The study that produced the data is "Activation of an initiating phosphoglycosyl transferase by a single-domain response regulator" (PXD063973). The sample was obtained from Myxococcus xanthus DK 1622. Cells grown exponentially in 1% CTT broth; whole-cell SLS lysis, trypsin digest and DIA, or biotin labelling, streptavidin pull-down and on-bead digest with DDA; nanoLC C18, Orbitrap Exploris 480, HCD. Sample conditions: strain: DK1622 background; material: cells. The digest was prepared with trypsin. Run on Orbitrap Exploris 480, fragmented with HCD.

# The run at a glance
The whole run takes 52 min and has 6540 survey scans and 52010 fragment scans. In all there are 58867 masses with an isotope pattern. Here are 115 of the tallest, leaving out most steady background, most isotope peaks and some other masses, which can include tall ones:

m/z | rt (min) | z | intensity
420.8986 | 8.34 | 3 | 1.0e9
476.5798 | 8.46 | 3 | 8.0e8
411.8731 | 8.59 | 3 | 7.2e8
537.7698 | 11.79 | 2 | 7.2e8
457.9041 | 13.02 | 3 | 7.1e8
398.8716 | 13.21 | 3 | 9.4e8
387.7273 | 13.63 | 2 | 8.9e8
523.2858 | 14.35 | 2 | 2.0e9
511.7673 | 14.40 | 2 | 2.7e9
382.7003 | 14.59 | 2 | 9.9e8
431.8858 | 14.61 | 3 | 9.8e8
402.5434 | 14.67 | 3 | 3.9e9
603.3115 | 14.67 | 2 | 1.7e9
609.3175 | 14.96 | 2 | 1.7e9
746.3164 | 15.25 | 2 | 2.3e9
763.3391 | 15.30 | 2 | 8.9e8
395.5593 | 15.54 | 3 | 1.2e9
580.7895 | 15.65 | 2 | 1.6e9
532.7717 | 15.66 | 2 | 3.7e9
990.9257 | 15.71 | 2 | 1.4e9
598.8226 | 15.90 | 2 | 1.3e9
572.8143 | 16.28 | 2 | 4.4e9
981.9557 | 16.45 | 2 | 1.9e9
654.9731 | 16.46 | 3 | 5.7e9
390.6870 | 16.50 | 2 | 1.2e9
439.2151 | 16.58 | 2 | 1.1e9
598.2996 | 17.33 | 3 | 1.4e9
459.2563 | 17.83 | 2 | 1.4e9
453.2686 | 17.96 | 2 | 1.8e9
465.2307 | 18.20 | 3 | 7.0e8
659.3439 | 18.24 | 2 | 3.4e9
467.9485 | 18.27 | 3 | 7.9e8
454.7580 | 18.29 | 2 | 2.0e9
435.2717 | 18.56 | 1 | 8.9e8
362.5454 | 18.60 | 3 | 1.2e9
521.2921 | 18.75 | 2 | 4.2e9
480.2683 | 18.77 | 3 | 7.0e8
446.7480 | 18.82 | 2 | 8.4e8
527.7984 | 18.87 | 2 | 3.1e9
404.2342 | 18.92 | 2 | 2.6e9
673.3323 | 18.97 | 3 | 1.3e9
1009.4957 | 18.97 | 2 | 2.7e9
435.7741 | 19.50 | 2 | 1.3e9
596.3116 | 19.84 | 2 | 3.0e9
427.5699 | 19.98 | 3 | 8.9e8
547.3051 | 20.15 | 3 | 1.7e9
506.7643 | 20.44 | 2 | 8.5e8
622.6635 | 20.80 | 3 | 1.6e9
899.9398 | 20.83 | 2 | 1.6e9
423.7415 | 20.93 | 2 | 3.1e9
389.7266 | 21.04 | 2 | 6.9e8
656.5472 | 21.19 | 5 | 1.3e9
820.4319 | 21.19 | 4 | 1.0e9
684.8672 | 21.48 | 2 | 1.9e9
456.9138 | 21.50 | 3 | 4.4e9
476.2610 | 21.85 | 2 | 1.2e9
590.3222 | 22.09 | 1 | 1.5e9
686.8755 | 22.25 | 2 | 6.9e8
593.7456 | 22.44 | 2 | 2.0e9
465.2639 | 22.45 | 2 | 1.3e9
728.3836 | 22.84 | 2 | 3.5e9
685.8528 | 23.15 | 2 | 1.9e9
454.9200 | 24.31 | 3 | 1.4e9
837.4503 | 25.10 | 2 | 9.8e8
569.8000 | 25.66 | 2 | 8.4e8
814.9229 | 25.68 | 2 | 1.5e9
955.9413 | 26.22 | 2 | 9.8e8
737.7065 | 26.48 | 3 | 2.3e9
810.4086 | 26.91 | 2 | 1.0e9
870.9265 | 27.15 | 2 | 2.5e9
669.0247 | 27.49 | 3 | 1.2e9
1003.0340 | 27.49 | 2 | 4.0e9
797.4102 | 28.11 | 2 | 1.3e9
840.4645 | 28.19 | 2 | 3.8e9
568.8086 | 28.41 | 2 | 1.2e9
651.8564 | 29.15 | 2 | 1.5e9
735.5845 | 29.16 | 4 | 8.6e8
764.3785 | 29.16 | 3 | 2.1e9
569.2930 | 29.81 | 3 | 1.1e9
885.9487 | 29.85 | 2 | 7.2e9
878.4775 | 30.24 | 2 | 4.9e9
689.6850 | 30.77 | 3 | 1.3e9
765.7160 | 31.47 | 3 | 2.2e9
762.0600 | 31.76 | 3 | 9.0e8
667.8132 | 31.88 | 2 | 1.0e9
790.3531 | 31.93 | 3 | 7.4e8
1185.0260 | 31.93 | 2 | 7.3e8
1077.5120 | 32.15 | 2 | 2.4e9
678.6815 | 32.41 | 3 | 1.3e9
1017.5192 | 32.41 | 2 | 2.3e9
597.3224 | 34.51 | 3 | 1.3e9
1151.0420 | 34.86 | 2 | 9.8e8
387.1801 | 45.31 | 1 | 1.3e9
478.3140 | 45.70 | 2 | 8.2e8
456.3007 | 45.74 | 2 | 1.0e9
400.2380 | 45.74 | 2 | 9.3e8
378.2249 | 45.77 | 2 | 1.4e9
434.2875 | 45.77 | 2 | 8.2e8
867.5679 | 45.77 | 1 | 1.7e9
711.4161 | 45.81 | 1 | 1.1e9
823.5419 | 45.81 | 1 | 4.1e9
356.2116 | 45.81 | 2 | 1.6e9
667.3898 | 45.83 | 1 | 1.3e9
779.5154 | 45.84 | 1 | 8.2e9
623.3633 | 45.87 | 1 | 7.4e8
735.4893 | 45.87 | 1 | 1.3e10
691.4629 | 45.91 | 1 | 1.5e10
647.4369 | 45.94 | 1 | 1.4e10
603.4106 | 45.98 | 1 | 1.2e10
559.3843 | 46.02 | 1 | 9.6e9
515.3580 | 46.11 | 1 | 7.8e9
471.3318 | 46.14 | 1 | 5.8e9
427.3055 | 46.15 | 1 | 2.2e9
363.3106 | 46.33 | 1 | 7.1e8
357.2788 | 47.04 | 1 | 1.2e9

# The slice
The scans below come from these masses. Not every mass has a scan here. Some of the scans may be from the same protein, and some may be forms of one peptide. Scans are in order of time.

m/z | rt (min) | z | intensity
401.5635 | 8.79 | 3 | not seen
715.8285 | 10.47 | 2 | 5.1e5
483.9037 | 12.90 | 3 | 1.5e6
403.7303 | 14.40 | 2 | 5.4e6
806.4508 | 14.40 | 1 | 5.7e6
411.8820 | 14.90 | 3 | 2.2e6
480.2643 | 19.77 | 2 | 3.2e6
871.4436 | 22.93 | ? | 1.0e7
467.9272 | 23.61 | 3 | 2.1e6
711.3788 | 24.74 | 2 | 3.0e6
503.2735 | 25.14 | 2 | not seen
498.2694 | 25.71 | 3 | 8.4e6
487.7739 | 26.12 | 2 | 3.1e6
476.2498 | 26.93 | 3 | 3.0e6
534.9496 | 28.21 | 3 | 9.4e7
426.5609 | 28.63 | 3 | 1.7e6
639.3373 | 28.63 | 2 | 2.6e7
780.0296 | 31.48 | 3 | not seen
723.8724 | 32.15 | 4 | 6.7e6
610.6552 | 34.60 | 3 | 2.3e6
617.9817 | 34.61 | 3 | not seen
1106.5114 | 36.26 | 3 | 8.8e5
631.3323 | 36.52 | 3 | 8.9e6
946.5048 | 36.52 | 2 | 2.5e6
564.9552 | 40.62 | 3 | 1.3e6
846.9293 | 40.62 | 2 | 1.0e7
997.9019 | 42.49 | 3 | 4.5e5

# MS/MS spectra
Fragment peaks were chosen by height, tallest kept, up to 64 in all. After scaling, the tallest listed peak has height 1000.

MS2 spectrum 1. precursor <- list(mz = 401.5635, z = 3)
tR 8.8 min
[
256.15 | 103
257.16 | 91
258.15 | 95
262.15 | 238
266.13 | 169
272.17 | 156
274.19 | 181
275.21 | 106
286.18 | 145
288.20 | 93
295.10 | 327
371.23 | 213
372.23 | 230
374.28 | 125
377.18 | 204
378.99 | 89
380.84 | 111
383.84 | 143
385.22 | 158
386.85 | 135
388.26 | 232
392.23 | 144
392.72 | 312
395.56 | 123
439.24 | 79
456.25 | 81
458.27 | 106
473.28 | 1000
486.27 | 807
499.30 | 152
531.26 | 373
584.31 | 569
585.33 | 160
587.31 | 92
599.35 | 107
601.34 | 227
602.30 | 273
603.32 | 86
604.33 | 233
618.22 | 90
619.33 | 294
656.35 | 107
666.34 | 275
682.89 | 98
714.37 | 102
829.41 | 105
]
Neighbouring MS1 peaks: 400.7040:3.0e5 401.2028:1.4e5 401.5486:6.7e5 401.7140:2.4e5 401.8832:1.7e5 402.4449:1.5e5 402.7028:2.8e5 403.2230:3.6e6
Assignments: none
Suggested sequence: no confident match

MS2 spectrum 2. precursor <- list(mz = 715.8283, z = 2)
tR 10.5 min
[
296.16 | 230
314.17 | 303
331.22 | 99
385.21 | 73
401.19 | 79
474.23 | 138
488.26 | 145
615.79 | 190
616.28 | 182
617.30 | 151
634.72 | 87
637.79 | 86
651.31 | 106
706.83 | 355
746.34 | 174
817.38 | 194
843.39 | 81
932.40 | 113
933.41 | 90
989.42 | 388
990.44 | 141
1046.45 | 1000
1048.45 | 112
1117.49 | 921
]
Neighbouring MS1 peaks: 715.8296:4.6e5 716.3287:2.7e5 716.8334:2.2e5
Assignments: b3-H2O = 296.16; b3 = 314.17; b4 = 385.21; y4 = 488.26; y12^2+ = 615.79; y5 = 617.30; y13^2+ = 651.31; p-H2O^2+ = 706.83; y6 = 746.34; y7 = 817.38; y8 = 932.40; y9 = 989.42; y10 = 1046.45; y11 = 1117.49
Suggested sequence: EAIAGGDAEENAQR (confidence 99%)
Protein: Anthranilate phosphoribosyltransferase (trpD, Q1CZH6)

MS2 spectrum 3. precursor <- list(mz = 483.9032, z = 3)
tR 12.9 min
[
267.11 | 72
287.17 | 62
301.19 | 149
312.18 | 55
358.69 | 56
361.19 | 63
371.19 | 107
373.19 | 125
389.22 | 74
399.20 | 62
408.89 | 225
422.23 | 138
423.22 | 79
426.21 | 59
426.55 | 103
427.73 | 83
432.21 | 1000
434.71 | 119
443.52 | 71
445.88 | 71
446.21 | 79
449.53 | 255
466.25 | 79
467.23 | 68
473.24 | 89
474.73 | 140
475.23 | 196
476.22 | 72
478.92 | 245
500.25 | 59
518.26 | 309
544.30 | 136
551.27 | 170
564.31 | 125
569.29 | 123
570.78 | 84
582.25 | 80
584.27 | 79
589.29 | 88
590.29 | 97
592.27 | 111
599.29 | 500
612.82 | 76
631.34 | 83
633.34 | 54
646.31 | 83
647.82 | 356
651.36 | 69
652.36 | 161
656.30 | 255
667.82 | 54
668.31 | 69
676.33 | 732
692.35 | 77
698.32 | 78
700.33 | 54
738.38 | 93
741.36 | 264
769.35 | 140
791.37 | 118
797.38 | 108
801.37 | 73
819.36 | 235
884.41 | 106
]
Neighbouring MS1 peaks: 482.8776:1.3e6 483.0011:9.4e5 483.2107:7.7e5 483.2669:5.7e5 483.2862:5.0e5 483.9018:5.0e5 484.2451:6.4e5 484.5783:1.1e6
Assignments: y4 = 389.22; y8^2+ = 426.21; y5-H2O = 500.25; y5 = 518.26; b5-NH3 = 582.25; b5 = 599.29; y6 = 631.34; b6 = 656.30; a7 = 791.37; b7 = 819.36
Suggested sequence: SREPEGYIEGNAK (confidence 90%)
Protein: Oxidoreductase, short chain dehydrogenase/reductase family (MXAN_3746, Q1D5Z5)

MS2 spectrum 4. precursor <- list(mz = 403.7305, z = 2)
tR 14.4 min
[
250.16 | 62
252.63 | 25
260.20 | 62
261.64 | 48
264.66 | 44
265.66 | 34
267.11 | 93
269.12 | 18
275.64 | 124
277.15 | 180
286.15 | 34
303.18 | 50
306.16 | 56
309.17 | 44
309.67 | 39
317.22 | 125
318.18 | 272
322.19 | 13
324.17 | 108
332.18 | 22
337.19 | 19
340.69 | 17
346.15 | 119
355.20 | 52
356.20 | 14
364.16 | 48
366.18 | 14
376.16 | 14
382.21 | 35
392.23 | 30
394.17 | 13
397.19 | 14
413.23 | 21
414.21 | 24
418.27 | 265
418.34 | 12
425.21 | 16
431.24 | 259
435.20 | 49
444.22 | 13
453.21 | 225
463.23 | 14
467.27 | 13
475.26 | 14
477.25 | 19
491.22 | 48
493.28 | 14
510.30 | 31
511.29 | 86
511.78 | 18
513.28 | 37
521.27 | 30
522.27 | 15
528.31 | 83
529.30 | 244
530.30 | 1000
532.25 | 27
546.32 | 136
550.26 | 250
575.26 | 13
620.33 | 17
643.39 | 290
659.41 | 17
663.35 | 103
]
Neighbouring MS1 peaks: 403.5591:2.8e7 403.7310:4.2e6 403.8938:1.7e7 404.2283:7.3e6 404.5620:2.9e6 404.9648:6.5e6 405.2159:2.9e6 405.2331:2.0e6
Assignments: y6^2+ = 265.66; b2 = 277.15; y3-NH3 = 286.15; y3 = 303.18; y7^2+ = 322.19; y5-NH3 = 414.21; y5 = 431.24; y6-NH3 = 513.28; y6 = 530.30; y7 = 643.39
Suggested sequence: YLVAGGAR (confidence 95%)
Protein: Uncharacterized protein (MXAN_2191, Q1DAA9)

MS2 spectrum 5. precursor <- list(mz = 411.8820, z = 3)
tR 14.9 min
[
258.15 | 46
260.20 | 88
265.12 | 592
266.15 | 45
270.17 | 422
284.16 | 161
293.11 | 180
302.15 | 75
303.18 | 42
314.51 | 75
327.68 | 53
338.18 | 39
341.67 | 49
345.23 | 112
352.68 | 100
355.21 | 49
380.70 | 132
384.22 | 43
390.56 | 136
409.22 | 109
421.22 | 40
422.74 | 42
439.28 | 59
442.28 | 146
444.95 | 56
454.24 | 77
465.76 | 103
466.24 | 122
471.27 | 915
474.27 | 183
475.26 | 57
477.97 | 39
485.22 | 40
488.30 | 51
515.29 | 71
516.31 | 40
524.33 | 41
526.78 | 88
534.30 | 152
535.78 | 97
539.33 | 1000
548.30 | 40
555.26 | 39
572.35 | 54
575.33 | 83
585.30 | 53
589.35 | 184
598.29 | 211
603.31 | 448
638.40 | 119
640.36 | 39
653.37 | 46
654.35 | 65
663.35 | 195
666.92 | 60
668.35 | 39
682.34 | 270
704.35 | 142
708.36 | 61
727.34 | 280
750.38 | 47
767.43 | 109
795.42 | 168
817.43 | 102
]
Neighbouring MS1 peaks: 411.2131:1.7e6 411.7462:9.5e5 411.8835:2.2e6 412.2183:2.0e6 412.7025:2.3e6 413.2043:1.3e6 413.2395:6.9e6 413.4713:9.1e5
Assignments: y4^2+ = 302.15; y2 = 303.18; y5^2+ = 352.68; p-CH4SO^3+ = 390.56; y6^2+ = 409.22; y7^2+ = 465.76; y3 = 466.24; y8^2+ = 515.29; y4 = 603.31; y5 = 704.35; y6 = 817.43
Suggested sequence: GM[+15.9949]VLITHYQR (confidence 85%) or YEPAREPMLK (confidence 5%)
Protein: FeS assembly ATPase SufC (sufC, Q1DD59)
Likely co-fragmented peptide: SPVPPAVR/2 at m/z 411.75, with b3 = 284.16; y3 = 345.23; y4 = 442.28; y5 = 539.33; y6 = 638.40

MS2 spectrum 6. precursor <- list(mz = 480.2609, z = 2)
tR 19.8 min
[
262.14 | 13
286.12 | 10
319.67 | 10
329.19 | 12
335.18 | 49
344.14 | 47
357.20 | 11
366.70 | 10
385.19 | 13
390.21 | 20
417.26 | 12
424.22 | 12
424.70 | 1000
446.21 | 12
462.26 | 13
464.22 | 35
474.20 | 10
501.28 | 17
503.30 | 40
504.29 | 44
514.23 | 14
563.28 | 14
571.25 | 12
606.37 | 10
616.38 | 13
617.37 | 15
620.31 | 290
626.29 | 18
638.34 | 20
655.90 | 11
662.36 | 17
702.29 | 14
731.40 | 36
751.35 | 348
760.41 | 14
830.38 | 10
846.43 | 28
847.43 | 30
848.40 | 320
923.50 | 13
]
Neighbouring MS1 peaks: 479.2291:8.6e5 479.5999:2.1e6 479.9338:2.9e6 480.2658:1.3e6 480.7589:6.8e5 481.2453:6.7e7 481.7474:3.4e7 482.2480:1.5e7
Assignments: b3 = 344.14; y6-H2O^2+ = 357.20; y3 = 390.21; y4 = 503.30; y5 = 616.38; y6 = 731.40; y7 = 846.43; y7 M+1 = 847.43
Suggested sequence: LDDILSQR (confidence 90%)
Protein: DUF4476 domain-containing protein (MXAN_5530, Q1D100)
Likely co-fragmented peptide: IPMGVEGMK/2 at m/z 481.25, with y3 = 335.18; y4 = 464.22; y5 = 563.28; y6 = 620.31; y7 = 751.35; y8 = 848.40

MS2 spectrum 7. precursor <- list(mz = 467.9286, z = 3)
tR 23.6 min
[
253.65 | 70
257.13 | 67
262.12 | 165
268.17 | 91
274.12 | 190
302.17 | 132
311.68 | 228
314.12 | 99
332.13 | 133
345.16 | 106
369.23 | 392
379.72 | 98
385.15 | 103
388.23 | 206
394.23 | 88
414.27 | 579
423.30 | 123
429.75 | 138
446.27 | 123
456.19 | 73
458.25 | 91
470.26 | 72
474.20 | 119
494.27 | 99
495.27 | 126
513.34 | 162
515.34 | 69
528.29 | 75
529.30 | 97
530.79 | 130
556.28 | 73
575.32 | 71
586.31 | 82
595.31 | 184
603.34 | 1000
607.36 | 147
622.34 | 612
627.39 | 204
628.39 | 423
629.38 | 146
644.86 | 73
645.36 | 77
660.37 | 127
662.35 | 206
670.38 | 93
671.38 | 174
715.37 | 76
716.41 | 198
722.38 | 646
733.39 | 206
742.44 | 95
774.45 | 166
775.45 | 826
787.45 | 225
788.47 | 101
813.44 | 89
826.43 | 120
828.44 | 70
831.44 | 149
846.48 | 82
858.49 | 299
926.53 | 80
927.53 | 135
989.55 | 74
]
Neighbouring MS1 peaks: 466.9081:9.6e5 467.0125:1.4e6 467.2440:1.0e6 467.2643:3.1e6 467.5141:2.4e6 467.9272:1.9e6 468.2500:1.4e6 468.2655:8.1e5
Assignments: y4^2+ = 253.65; internal-AMA = 274.12; y5^2+ = 302.17; internal-EAM-H2O = 314.12; internal-EAM = 332.13; internal-AMAA = 345.16; y3 = 369.23; y7^2+ = 394.23; y8^2+ = 429.75; y9^2+ = 495.27; y10^2+ = 530.79; y5-NH3 = 586.31; y11^2+ = 595.31; y5 = 603.34; y6 = 716.41; y7 = 787.45; y8 = 858.49; y9 = 989.55
Suggested sequence: LVEAMAALPHPPR (confidence 99%)
Protein: Oxidoreductase, short chain dehydrogenase/reductase family (MXAN_3746, Q1D5Z5)

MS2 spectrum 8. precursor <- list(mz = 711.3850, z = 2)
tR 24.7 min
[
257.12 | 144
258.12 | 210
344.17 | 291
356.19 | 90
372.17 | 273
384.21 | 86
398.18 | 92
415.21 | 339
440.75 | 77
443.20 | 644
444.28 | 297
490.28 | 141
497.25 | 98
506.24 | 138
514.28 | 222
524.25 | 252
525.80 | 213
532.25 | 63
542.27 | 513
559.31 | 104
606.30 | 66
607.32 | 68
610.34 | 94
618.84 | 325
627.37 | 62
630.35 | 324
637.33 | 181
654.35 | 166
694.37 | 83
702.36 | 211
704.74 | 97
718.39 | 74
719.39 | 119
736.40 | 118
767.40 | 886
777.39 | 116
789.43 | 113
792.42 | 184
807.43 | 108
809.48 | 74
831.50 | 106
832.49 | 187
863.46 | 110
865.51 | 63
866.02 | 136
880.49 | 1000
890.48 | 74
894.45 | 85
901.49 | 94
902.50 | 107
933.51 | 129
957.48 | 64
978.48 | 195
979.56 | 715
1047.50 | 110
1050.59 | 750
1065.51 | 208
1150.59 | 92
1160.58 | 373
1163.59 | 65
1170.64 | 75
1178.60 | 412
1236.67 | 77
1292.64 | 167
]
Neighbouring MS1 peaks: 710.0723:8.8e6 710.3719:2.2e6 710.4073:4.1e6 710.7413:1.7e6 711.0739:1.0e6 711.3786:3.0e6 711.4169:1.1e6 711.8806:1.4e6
Assignments: none
Suggested sequence: unidentified

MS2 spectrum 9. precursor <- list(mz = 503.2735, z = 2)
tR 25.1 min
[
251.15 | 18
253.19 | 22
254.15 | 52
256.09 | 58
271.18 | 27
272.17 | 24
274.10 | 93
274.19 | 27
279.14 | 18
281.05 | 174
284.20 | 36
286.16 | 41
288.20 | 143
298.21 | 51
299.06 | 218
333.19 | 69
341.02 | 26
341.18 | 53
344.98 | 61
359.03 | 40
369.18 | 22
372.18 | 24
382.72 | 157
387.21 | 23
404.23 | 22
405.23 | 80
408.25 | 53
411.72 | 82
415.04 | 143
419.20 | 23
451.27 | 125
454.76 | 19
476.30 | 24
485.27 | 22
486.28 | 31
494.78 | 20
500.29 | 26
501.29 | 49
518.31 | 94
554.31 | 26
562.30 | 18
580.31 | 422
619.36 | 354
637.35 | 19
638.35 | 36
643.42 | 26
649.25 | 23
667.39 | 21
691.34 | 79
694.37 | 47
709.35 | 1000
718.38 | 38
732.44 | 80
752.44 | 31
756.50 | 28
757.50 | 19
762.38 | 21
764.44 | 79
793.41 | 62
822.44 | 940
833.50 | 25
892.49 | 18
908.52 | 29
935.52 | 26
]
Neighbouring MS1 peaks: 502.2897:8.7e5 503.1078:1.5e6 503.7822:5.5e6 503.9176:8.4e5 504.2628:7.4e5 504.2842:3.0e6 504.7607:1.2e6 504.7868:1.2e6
Assignments: y4-NH3^2+ = 251.15; b3-H2O = 256.09; b3 = 274.10; y2 = 274.19; b4-H2O = 369.18; y3 = 405.23; y7-H2O^2+ = 408.25; y4-NH3 = 501.29; y4 = 518.31; y5 = 619.36; y6 = 732.44; y7 = 833.50
Suggested sequence: GDTLTLMVR (confidence 99%)
Protein: Oxidoreductase, short chain dehydrogenase/reductase family (MXAN_3746, Q1D5Z5)

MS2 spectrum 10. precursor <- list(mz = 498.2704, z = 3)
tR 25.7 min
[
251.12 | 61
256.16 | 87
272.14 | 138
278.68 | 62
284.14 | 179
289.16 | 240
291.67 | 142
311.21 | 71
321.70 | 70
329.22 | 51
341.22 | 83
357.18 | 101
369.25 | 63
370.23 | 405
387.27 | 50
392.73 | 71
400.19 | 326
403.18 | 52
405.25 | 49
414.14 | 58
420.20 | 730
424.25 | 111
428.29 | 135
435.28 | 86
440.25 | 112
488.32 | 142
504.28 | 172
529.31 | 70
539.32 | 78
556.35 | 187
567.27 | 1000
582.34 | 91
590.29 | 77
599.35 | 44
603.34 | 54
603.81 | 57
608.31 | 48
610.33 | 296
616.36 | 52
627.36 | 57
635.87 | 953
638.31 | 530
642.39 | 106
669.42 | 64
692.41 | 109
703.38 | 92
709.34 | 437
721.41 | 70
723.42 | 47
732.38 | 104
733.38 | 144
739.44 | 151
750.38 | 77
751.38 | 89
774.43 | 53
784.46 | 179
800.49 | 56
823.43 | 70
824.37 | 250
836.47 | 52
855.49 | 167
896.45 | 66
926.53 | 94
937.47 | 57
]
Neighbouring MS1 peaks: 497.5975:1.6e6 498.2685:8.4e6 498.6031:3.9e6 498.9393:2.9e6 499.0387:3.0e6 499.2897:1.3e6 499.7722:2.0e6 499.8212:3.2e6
Assignments: y2-NH3 = 272.14; b5^2+ = 278.68; y4^2+ = 284.14; y2 = 289.16; b3-H2O = 311.21; b3 = 329.22; internal-LVQ = 341.22; internal-QLD = 357.18; b7^2+ = 392.73; y3-NH3 = 403.18; y3 = 420.20; b4 = 428.29; b5-NH3 = 539.32; b5 = 556.35; y4 = 567.27; y5 = 638.31; b6 = 669.42; y12^2+ = 703.38; y6 = 709.34; b7 = 784.46; y7 = 824.37; b8 = 855.49; b9 = 926.53; y8 = 937.47
Suggested sequence: SKLVQLDAAFMNR (confidence 99%)
Protein: FeS assembly ATPase SufC (sufC, Q1DD59)

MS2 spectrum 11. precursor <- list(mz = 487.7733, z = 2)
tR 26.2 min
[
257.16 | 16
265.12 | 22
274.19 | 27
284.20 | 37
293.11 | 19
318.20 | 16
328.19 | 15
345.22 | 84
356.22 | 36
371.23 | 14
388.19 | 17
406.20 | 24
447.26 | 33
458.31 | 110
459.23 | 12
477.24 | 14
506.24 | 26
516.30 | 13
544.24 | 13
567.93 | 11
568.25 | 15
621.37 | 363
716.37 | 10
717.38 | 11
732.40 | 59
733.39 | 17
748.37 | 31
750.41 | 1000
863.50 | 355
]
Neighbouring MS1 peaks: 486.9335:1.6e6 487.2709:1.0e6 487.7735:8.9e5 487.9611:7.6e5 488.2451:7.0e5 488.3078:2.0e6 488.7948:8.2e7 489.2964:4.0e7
Assignments: none
Suggested sequence: none found

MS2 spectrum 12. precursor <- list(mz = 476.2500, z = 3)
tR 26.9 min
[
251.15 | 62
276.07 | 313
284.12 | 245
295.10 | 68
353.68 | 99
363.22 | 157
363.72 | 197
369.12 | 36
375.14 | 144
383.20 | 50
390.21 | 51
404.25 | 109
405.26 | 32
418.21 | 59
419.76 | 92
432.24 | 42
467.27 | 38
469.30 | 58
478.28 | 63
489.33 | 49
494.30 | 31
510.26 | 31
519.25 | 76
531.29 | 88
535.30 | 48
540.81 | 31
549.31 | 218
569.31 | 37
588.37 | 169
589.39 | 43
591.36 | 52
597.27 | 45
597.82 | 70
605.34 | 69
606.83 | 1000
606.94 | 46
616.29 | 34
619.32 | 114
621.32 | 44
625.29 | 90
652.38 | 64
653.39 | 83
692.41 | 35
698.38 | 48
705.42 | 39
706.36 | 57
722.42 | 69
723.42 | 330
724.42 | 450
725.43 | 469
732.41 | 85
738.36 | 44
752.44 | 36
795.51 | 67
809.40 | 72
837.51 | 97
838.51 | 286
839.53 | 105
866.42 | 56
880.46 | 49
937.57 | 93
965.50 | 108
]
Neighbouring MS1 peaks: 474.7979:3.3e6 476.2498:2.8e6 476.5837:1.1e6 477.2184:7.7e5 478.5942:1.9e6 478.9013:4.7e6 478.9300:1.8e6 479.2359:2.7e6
Assignments: y7^2+ = 363.22; internal-VDC[+57.0215] = 375.14; y4 = 404.25; y8^2+ = 419.76; y9^2+ = 469.30; y10-NH3^2+ = 540.81; y10^2+ = 549.31; y6 = 588.37; y11-H2O^2+ = 597.82; y11^2+ = 606.83; y7 = 725.43; y8 = 838.51; y9 = 937.57
Suggested sequence: DVDC[+57.0215]VLHLAGVTK (confidence 99%)
Protein: Oxidoreductase, short chain dehydrogenase/reductase family (MXAN_3746, Q1D5Z5)

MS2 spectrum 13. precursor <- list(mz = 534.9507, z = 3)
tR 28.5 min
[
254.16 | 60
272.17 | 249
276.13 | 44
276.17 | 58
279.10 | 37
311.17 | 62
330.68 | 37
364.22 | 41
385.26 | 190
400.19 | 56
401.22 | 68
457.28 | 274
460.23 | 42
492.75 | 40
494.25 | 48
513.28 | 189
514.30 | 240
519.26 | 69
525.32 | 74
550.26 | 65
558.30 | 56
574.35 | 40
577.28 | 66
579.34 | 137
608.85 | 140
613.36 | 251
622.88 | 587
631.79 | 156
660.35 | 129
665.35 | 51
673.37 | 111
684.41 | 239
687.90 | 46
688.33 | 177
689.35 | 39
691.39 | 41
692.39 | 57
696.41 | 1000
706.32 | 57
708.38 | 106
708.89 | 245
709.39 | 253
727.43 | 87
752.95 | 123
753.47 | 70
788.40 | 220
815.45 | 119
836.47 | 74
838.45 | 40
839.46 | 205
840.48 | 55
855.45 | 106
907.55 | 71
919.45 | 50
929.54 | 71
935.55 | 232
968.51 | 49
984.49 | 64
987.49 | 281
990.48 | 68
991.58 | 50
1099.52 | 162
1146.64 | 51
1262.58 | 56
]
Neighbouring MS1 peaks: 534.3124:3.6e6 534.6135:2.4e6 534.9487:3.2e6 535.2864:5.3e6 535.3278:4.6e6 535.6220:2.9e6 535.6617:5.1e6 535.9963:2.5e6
Assignments: y2-H2O = 254.16; y2 = 272.17; b5^2+ = 330.68; b3 = 400.19; b7^2+ = 460.23; b4 = 513.28; y4 = 514.30; y5 = 613.36; b5 = 660.35; y6 = 684.41; y7 = 815.45; b7 = 919.45; b8 = 990.48
Suggested sequence: RNEIFQMAVLEPR (confidence 99%)
Protein: FeS assembly ATPase SufC (sufC, Q1DD59)

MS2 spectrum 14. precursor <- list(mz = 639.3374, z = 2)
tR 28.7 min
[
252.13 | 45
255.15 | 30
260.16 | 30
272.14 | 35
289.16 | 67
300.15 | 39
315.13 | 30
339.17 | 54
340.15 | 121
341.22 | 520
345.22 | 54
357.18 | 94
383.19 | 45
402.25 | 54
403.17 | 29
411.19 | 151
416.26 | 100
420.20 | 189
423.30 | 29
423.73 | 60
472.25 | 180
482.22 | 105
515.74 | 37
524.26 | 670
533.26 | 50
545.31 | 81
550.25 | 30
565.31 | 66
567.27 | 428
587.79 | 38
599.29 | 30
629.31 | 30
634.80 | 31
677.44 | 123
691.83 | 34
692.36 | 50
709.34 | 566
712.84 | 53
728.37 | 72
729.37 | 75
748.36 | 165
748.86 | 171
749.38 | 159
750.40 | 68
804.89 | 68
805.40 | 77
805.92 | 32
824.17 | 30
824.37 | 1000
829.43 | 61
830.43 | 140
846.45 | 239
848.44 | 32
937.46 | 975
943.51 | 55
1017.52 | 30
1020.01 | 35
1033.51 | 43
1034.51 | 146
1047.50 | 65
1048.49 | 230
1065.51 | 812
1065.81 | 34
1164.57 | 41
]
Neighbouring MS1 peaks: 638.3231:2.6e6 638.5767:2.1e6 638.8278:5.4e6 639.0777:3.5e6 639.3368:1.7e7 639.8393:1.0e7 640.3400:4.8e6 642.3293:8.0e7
Compared with scan 10, the neutral mass is about 215.13 Da lighter. The peaks in common include scan 10's y2, y3, y4, y6, y7 and y8. Shifted by that mass: scan 10's b5 to 341.22 (b3 here).
Assignments: y2-NH3 = 272.14; y2 = 289.16; internal-LDA = 300.15; b3 = 341.22; internal-QLD = 357.18; y3-NH3 = 403.17; y3 = 420.20; y9-H2O^2+ = 524.26; y9^2+ = 533.26; y4-NH3 = 550.25; y4 = 567.27; y6 = 709.34; y7 = 824.37; y8 = 937.46; y9-H2O = 1047.50; y9-NH3 = 1048.49; y9 = 1065.51; y10 = 1164.57
Suggested sequence: LVQLDAAFMNR (confidence 99%)
Protein: FeS assembly ATPase SufC (sufC, Q1DD59)
Likely co-fragmented peptide: VQVWMSHGDRVEALPPGFEAIGR/4 at m/z 638.58, with y3 = 345.22; y4 = 416.26; y5 = 545.31; y8 = 846.45

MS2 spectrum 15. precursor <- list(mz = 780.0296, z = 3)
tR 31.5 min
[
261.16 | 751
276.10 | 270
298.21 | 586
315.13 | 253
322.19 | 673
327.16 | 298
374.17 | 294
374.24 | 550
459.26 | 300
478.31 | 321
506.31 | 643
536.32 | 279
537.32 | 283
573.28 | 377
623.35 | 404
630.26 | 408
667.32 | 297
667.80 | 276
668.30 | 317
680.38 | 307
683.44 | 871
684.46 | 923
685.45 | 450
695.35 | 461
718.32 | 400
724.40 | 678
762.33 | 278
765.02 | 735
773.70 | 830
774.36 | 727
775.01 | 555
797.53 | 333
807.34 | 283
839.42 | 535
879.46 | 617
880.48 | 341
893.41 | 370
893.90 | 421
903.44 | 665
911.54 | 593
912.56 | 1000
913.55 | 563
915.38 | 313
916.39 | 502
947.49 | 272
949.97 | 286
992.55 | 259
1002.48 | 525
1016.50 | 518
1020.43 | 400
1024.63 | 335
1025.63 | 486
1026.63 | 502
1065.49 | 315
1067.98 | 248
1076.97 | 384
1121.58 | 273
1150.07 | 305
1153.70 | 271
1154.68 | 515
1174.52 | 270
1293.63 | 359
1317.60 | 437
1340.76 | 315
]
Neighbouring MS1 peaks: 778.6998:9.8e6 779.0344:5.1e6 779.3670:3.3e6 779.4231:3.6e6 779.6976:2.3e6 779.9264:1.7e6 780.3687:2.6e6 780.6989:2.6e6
Assignments: none
Suggested sequence: unknown

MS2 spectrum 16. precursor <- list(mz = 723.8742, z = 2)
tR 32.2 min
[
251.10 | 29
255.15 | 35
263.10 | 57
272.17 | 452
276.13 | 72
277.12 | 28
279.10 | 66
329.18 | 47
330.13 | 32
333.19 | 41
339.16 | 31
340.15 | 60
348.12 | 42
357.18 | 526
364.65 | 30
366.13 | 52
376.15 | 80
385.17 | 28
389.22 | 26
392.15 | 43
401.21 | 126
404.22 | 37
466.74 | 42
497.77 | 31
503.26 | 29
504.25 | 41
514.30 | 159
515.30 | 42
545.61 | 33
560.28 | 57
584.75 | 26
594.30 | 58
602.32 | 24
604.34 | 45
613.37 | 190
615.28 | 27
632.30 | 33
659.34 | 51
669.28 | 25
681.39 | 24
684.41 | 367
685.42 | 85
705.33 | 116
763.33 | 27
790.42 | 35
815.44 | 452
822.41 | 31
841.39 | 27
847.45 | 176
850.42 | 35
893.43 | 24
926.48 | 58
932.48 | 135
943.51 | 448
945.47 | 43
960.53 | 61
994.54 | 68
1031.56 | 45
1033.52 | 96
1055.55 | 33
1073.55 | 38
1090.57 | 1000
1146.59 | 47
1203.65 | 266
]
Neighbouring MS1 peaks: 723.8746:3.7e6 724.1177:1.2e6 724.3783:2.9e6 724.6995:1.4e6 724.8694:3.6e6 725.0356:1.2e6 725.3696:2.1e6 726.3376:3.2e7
Relative to scan 13, the neutral mass is about 156.10 Da lighter. The peaks in common include that scan's y2, y4, y5, y6 and y7. Moved by the same mass: that scan's b4 to 357.18 (b3 here), b5 to 504.25 (b4 here), b7 to 763.33 (b6 here).
Assignments: y2-NH3 = 255.15; y2 = 272.17; internal-FQ = 276.13; a3 = 329.18; b3-H2O = 339.16; b3-NH3 = 340.15; b3 = 357.18; internal-IFQ = 389.22; y3 = 401.21; b4 = 504.25; y4 = 514.30; y5 = 613.37; b5-NH3 = 615.28; b5 = 632.30; y6 = 684.41; b6 = 763.33; y7 = 815.44; y8-NH3 = 926.48; y8 = 943.51; y9-NH3 = 1073.55; y9 = 1090.57; y10 = 1203.65
Suggested sequence: NEIFQMAVLEPR (confidence 99%)
Protein: FeS assembly ATPase SufC (sufC, Q1DD59)

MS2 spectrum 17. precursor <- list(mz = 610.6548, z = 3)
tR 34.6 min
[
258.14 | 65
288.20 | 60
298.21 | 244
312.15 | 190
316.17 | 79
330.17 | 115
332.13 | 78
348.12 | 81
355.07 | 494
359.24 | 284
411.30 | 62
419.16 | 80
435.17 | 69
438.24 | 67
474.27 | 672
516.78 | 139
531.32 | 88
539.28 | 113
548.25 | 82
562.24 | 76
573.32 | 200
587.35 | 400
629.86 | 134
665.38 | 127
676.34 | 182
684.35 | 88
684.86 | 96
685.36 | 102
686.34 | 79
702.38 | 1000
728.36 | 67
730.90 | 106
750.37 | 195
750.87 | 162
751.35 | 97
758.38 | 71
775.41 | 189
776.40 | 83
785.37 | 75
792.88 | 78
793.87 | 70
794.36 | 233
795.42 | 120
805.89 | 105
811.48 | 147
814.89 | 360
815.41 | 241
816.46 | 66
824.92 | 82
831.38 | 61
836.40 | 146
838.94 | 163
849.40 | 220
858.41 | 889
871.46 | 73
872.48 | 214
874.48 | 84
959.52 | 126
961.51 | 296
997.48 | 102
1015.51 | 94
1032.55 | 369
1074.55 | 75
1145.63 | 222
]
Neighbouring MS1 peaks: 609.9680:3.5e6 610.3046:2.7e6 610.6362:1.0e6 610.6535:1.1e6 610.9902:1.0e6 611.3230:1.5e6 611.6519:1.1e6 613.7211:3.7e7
Assignments: internal-SGL = 258.14; y2 = 288.20; b3 = 298.21; y3 = 359.24; b4 = 411.30; y4 = 474.27; y5 = 587.35; y6-NH3 = 685.36; y6 = 702.38; y15-NH3^2+ = 814.89; b8 = 871.46; y8 = 872.48; y9 = 959.52; b10-H2O = 997.48; b10 = 1015.51; y10 = 1074.55
Suggested sequence: LAILDETDSGLDIDALR (confidence 99%)
Protein: FeS assembly ATPase SufC (sufC, Q1DD59)

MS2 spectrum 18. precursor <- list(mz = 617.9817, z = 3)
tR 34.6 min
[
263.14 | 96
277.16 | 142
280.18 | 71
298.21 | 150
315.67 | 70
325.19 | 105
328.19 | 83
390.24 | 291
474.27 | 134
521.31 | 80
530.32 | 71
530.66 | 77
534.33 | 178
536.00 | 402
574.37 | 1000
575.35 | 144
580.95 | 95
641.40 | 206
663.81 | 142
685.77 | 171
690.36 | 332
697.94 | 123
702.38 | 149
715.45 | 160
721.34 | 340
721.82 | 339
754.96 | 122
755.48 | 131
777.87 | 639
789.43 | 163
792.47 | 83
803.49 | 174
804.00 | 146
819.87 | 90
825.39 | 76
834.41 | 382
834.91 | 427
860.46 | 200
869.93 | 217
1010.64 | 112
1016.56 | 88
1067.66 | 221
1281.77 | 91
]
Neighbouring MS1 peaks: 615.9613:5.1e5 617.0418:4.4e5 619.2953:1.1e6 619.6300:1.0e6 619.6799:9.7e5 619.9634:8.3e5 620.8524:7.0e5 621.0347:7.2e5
Assignments: b3 = 298.21; y4 = 474.27; y12^2+ = 663.81; y6 = 702.38; y14^2+ = 777.87; y15^2+ = 834.41; y15^2+ M+1 = 834.91; y16^2+ = 869.93
Suggested sequence: LAILDETDSGLDIDALR and a sodium ion in place of a proton (+21.982 Da), position not fixed by the fragments (confidence 40%)
Protein: FeS assembly ATPase SufC (sufC, Q1DD59), if the peptide is right

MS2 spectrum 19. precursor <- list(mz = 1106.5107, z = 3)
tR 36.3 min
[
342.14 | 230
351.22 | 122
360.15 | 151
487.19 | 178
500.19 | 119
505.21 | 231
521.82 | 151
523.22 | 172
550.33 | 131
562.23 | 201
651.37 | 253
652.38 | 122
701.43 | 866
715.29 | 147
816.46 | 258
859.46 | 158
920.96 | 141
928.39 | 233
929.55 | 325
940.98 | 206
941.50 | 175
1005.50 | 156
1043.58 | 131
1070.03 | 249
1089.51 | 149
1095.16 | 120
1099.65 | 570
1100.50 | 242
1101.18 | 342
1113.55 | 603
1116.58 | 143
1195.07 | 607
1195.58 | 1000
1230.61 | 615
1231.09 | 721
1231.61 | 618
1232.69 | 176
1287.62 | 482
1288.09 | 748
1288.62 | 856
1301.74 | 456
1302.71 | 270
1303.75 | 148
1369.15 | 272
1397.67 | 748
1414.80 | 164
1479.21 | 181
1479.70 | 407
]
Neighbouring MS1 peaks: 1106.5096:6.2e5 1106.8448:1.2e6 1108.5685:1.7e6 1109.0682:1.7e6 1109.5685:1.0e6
Assignments: none
Suggested sequence: no reliable match

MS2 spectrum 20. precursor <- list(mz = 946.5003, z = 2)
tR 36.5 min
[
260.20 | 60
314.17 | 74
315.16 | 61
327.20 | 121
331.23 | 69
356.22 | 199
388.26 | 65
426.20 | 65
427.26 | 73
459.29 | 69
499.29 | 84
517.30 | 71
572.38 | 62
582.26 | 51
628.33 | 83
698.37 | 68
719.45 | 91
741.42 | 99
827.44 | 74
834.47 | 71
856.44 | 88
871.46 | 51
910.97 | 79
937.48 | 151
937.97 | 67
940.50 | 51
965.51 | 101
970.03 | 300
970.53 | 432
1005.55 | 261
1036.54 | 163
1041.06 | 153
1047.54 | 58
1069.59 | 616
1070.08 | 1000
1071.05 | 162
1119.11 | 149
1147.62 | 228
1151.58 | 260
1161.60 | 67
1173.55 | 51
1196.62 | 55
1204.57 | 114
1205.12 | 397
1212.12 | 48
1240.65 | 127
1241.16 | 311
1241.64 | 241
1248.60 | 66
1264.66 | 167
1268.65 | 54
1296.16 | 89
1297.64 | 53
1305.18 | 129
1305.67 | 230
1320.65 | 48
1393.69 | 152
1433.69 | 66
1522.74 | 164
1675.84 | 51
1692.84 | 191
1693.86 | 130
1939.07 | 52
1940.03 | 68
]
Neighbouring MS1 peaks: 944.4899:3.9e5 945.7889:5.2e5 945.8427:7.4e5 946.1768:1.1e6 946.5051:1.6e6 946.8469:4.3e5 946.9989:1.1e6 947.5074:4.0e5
Assignments: y3 = 331.23; y4 = 459.29; b5 = 499.29; y5 = 572.38; b6 = 628.33; y6 = 719.45; b7 = 741.42; y7 = 834.47; b8 = 856.44; y16^2+ = 910.97; p-H2O^2+ = 937.48; p-NH3^2+ = 937.97; y8 = 965.51; y9 = 1036.54; y10 = 1151.58; b11 = 1173.55; y11 = 1264.66; y12 = 1393.69; b13 = 1433.69; y13 = 1522.74; y15-NH3 = 1675.84; y15 = 1692.84
Suggested sequence: AKGLEELDAMDFLQLAK (confidence 90%)
Protein: FeS assembly ATPase SufC (sufC, Q1DD59)

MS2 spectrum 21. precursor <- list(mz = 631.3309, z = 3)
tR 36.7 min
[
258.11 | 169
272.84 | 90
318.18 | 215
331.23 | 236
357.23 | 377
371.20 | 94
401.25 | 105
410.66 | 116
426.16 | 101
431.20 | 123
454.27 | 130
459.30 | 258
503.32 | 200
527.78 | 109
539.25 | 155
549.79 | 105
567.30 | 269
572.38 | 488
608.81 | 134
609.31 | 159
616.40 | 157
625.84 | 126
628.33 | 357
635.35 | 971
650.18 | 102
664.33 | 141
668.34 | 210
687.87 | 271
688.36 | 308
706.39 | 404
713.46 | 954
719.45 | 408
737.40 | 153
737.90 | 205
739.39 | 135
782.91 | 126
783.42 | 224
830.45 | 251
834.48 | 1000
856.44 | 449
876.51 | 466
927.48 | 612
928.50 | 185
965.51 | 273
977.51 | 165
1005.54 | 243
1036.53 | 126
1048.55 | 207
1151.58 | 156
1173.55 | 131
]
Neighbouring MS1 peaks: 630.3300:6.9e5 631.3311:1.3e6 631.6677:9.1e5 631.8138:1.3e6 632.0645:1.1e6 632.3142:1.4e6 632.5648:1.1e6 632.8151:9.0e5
The same neutral mass as scan 20, at another charge and at about the same time. The peaks in common include scan 20's b11, y3, y4, y5, y6, y7, y8 and y10.
Assignments: y3 = 331.23; internal-LDAM = 431.20; y4 = 459.30; y5 = 572.38; b6 = 628.33; y6 = 719.45; y7 = 834.48; b8 = 856.44; b9 = 927.48; y8 = 965.51; y10 = 1151.58; b11 = 1173.55
Suggested sequence: AKGLEELDAMDFLQLAK (confidence 99%)
Protein: FeS assembly ATPase SufC (sufC, Q1DD59)

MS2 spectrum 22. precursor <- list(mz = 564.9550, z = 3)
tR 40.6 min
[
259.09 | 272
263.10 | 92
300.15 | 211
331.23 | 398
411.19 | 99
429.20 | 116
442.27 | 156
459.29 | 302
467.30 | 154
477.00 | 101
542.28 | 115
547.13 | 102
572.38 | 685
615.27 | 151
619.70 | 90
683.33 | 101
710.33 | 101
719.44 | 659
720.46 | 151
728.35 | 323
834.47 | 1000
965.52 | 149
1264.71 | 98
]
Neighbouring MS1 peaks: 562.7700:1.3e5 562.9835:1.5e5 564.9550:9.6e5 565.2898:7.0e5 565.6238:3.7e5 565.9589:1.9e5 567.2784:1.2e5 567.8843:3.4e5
Against scan 21, the neutral mass is about 199.13 Da lighter. Shared peaks include that scan's y3, y4, y5, y6, y7 and y8. Moved by the same mass: scan 21's b6 to 429.20 (b4 here), b9 to 728.35 (b7 here).
Assignments: internal-EE = 259.09; internal-DF = 263.10; b3 = 300.15; y3 = 331.23; b4-H2O = 411.19; b4 = 429.20; y4-NH3 = 442.27; y4 = 459.29; b5 = 542.28; y5 = 572.38; b7-H2O = 710.33; y6 = 719.44; b7 = 728.35; y7 = 834.47; y8 = 965.52
Suggested sequence: GLEELDAMDFLQLAK (confidence 99%)
Protein: FeS assembly ATPase SufC (sufC, Q1DD59)

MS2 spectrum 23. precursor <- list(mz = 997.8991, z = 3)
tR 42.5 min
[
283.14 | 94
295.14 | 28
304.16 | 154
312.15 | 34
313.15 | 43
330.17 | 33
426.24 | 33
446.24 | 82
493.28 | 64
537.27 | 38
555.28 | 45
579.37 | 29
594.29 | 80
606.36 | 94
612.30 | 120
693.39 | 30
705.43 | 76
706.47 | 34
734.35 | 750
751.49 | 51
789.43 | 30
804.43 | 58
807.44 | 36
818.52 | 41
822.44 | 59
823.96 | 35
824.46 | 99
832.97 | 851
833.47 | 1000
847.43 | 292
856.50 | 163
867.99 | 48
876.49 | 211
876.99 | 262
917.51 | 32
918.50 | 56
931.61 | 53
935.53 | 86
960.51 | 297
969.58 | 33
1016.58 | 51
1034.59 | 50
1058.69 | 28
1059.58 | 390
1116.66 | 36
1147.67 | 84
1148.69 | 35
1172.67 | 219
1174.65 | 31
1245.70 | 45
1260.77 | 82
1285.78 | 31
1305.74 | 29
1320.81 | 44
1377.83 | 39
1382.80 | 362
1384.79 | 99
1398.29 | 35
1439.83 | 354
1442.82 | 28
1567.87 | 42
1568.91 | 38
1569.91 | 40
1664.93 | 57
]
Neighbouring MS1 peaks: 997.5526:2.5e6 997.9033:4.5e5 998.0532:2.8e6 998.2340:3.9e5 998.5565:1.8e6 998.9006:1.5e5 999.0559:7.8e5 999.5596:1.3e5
Assignments: y4 = 446.24; b11^2+ = 579.37; b7 = 751.49; y15^2+ = 807.44; b16^2+ = 823.96; b16^2+ M+1 = 824.46; y8 = 856.50; y9 = 969.58; b10 = 1058.69; b20-NH3^2+ = 1059.58; y10 = 1116.66; y11 = 1245.70; b12 = 1320.81; b13 = 1377.83
Suggested sequence: VPSVIVRPPIVYGPGDVEFLPSLLPMAK with an M+1 precursor (confidence 90%)
Protein: Oxidoreductase, short chain dehydrogenase/reductase family (MXAN_3746, Q1D5Z5)

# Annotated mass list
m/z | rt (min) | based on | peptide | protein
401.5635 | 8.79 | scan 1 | no label | -
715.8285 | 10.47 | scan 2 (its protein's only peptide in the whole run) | EAIAGGDAEENAQR | trpD (rests on one peptide)
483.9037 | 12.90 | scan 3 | SREPEGYIEGNAK | Oxidoreductase, short chain dehydrogenase/reductase family (Q1D5Z5)
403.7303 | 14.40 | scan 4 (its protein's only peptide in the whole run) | YLVAGGAR | Uncharacterized protein (Q1DAA9) (rests on one peptide)
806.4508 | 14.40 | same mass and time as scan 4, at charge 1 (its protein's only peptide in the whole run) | YLVAGGAR | Uncharacterized protein (Q1DAA9) (rests on one peptide)
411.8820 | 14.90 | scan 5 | GM[+15.9949]VLITHYQR | sufC
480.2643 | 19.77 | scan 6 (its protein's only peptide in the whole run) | LDDILSQR | DUF4476 domain-containing protein (Q1D100) (rests on one peptide)
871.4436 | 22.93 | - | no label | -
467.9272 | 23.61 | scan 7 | LVEAMAALPHPPR | Oxidoreductase, short chain dehydrogenase/reductase family (Q1D5Z5)
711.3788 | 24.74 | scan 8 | no label | -
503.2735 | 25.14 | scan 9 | GDTLTLMVR | Oxidoreductase, short chain dehydrogenase/reductase family (Q1D5Z5)
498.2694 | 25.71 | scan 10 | SKLVQLDAAFMNR | sufC
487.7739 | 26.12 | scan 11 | no label | -
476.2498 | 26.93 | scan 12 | DVDC[+57.0215]VLHLAGVTK | Oxidoreductase, short chain dehydrogenase/reductase family (Q1D5Z5)
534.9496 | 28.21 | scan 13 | RNEIFQMAVLEPR | sufC
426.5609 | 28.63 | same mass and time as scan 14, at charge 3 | LVQLDAAFMNR | sufC
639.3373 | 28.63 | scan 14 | LVQLDAAFMNR | sufC
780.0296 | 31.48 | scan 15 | no label | -
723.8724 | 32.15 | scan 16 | NEIFQMAVLEPR | sufC
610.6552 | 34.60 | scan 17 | LAILDETDSGLDIDALR | sufC
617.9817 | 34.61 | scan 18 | LAILDETDSGLDIDALR and a sodium ion in place of a proton (+21.982 Da), position not fixed by the fragments (only a guess) | sufC, if the peptide is right
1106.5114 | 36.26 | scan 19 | no label | -
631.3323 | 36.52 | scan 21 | AKGLEELDAMDFLQLAK | sufC
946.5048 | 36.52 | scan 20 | AKGLEELDAMDFLQLAK | sufC
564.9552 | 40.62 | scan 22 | GLEELDAMDFLQLAK | sufC
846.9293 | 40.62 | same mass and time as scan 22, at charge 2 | GLEELDAMDFLQLAK | sufC
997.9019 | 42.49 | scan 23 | VPSVIVRPPIVYGPGDVEFLPSLLPMAK with an M+1 precursor | Oxidoreductase, short chain dehydrogenase/reductase family (Q1D5Z5)

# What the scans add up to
- Scans 3, 7, 9, 12 and 23: 5 peptides of Oxidoreductase, short chain dehydrogenase/reductase family (MXAN_3746, Q1D5Z5). These scans cover residues 24-32, 64-89, 94-106 and 155-182 of its 333 residues.
- Scans 5, 10, 13, 14, 16, 17, 20, 21 and 22: 8 peptides of FeS assembly ATPase SufC (sufC, Q1DD59). These scans cover residues 111-127, 130-142, 155-184 and 199-208 of its 262 residues. Scan 18 may belong here too.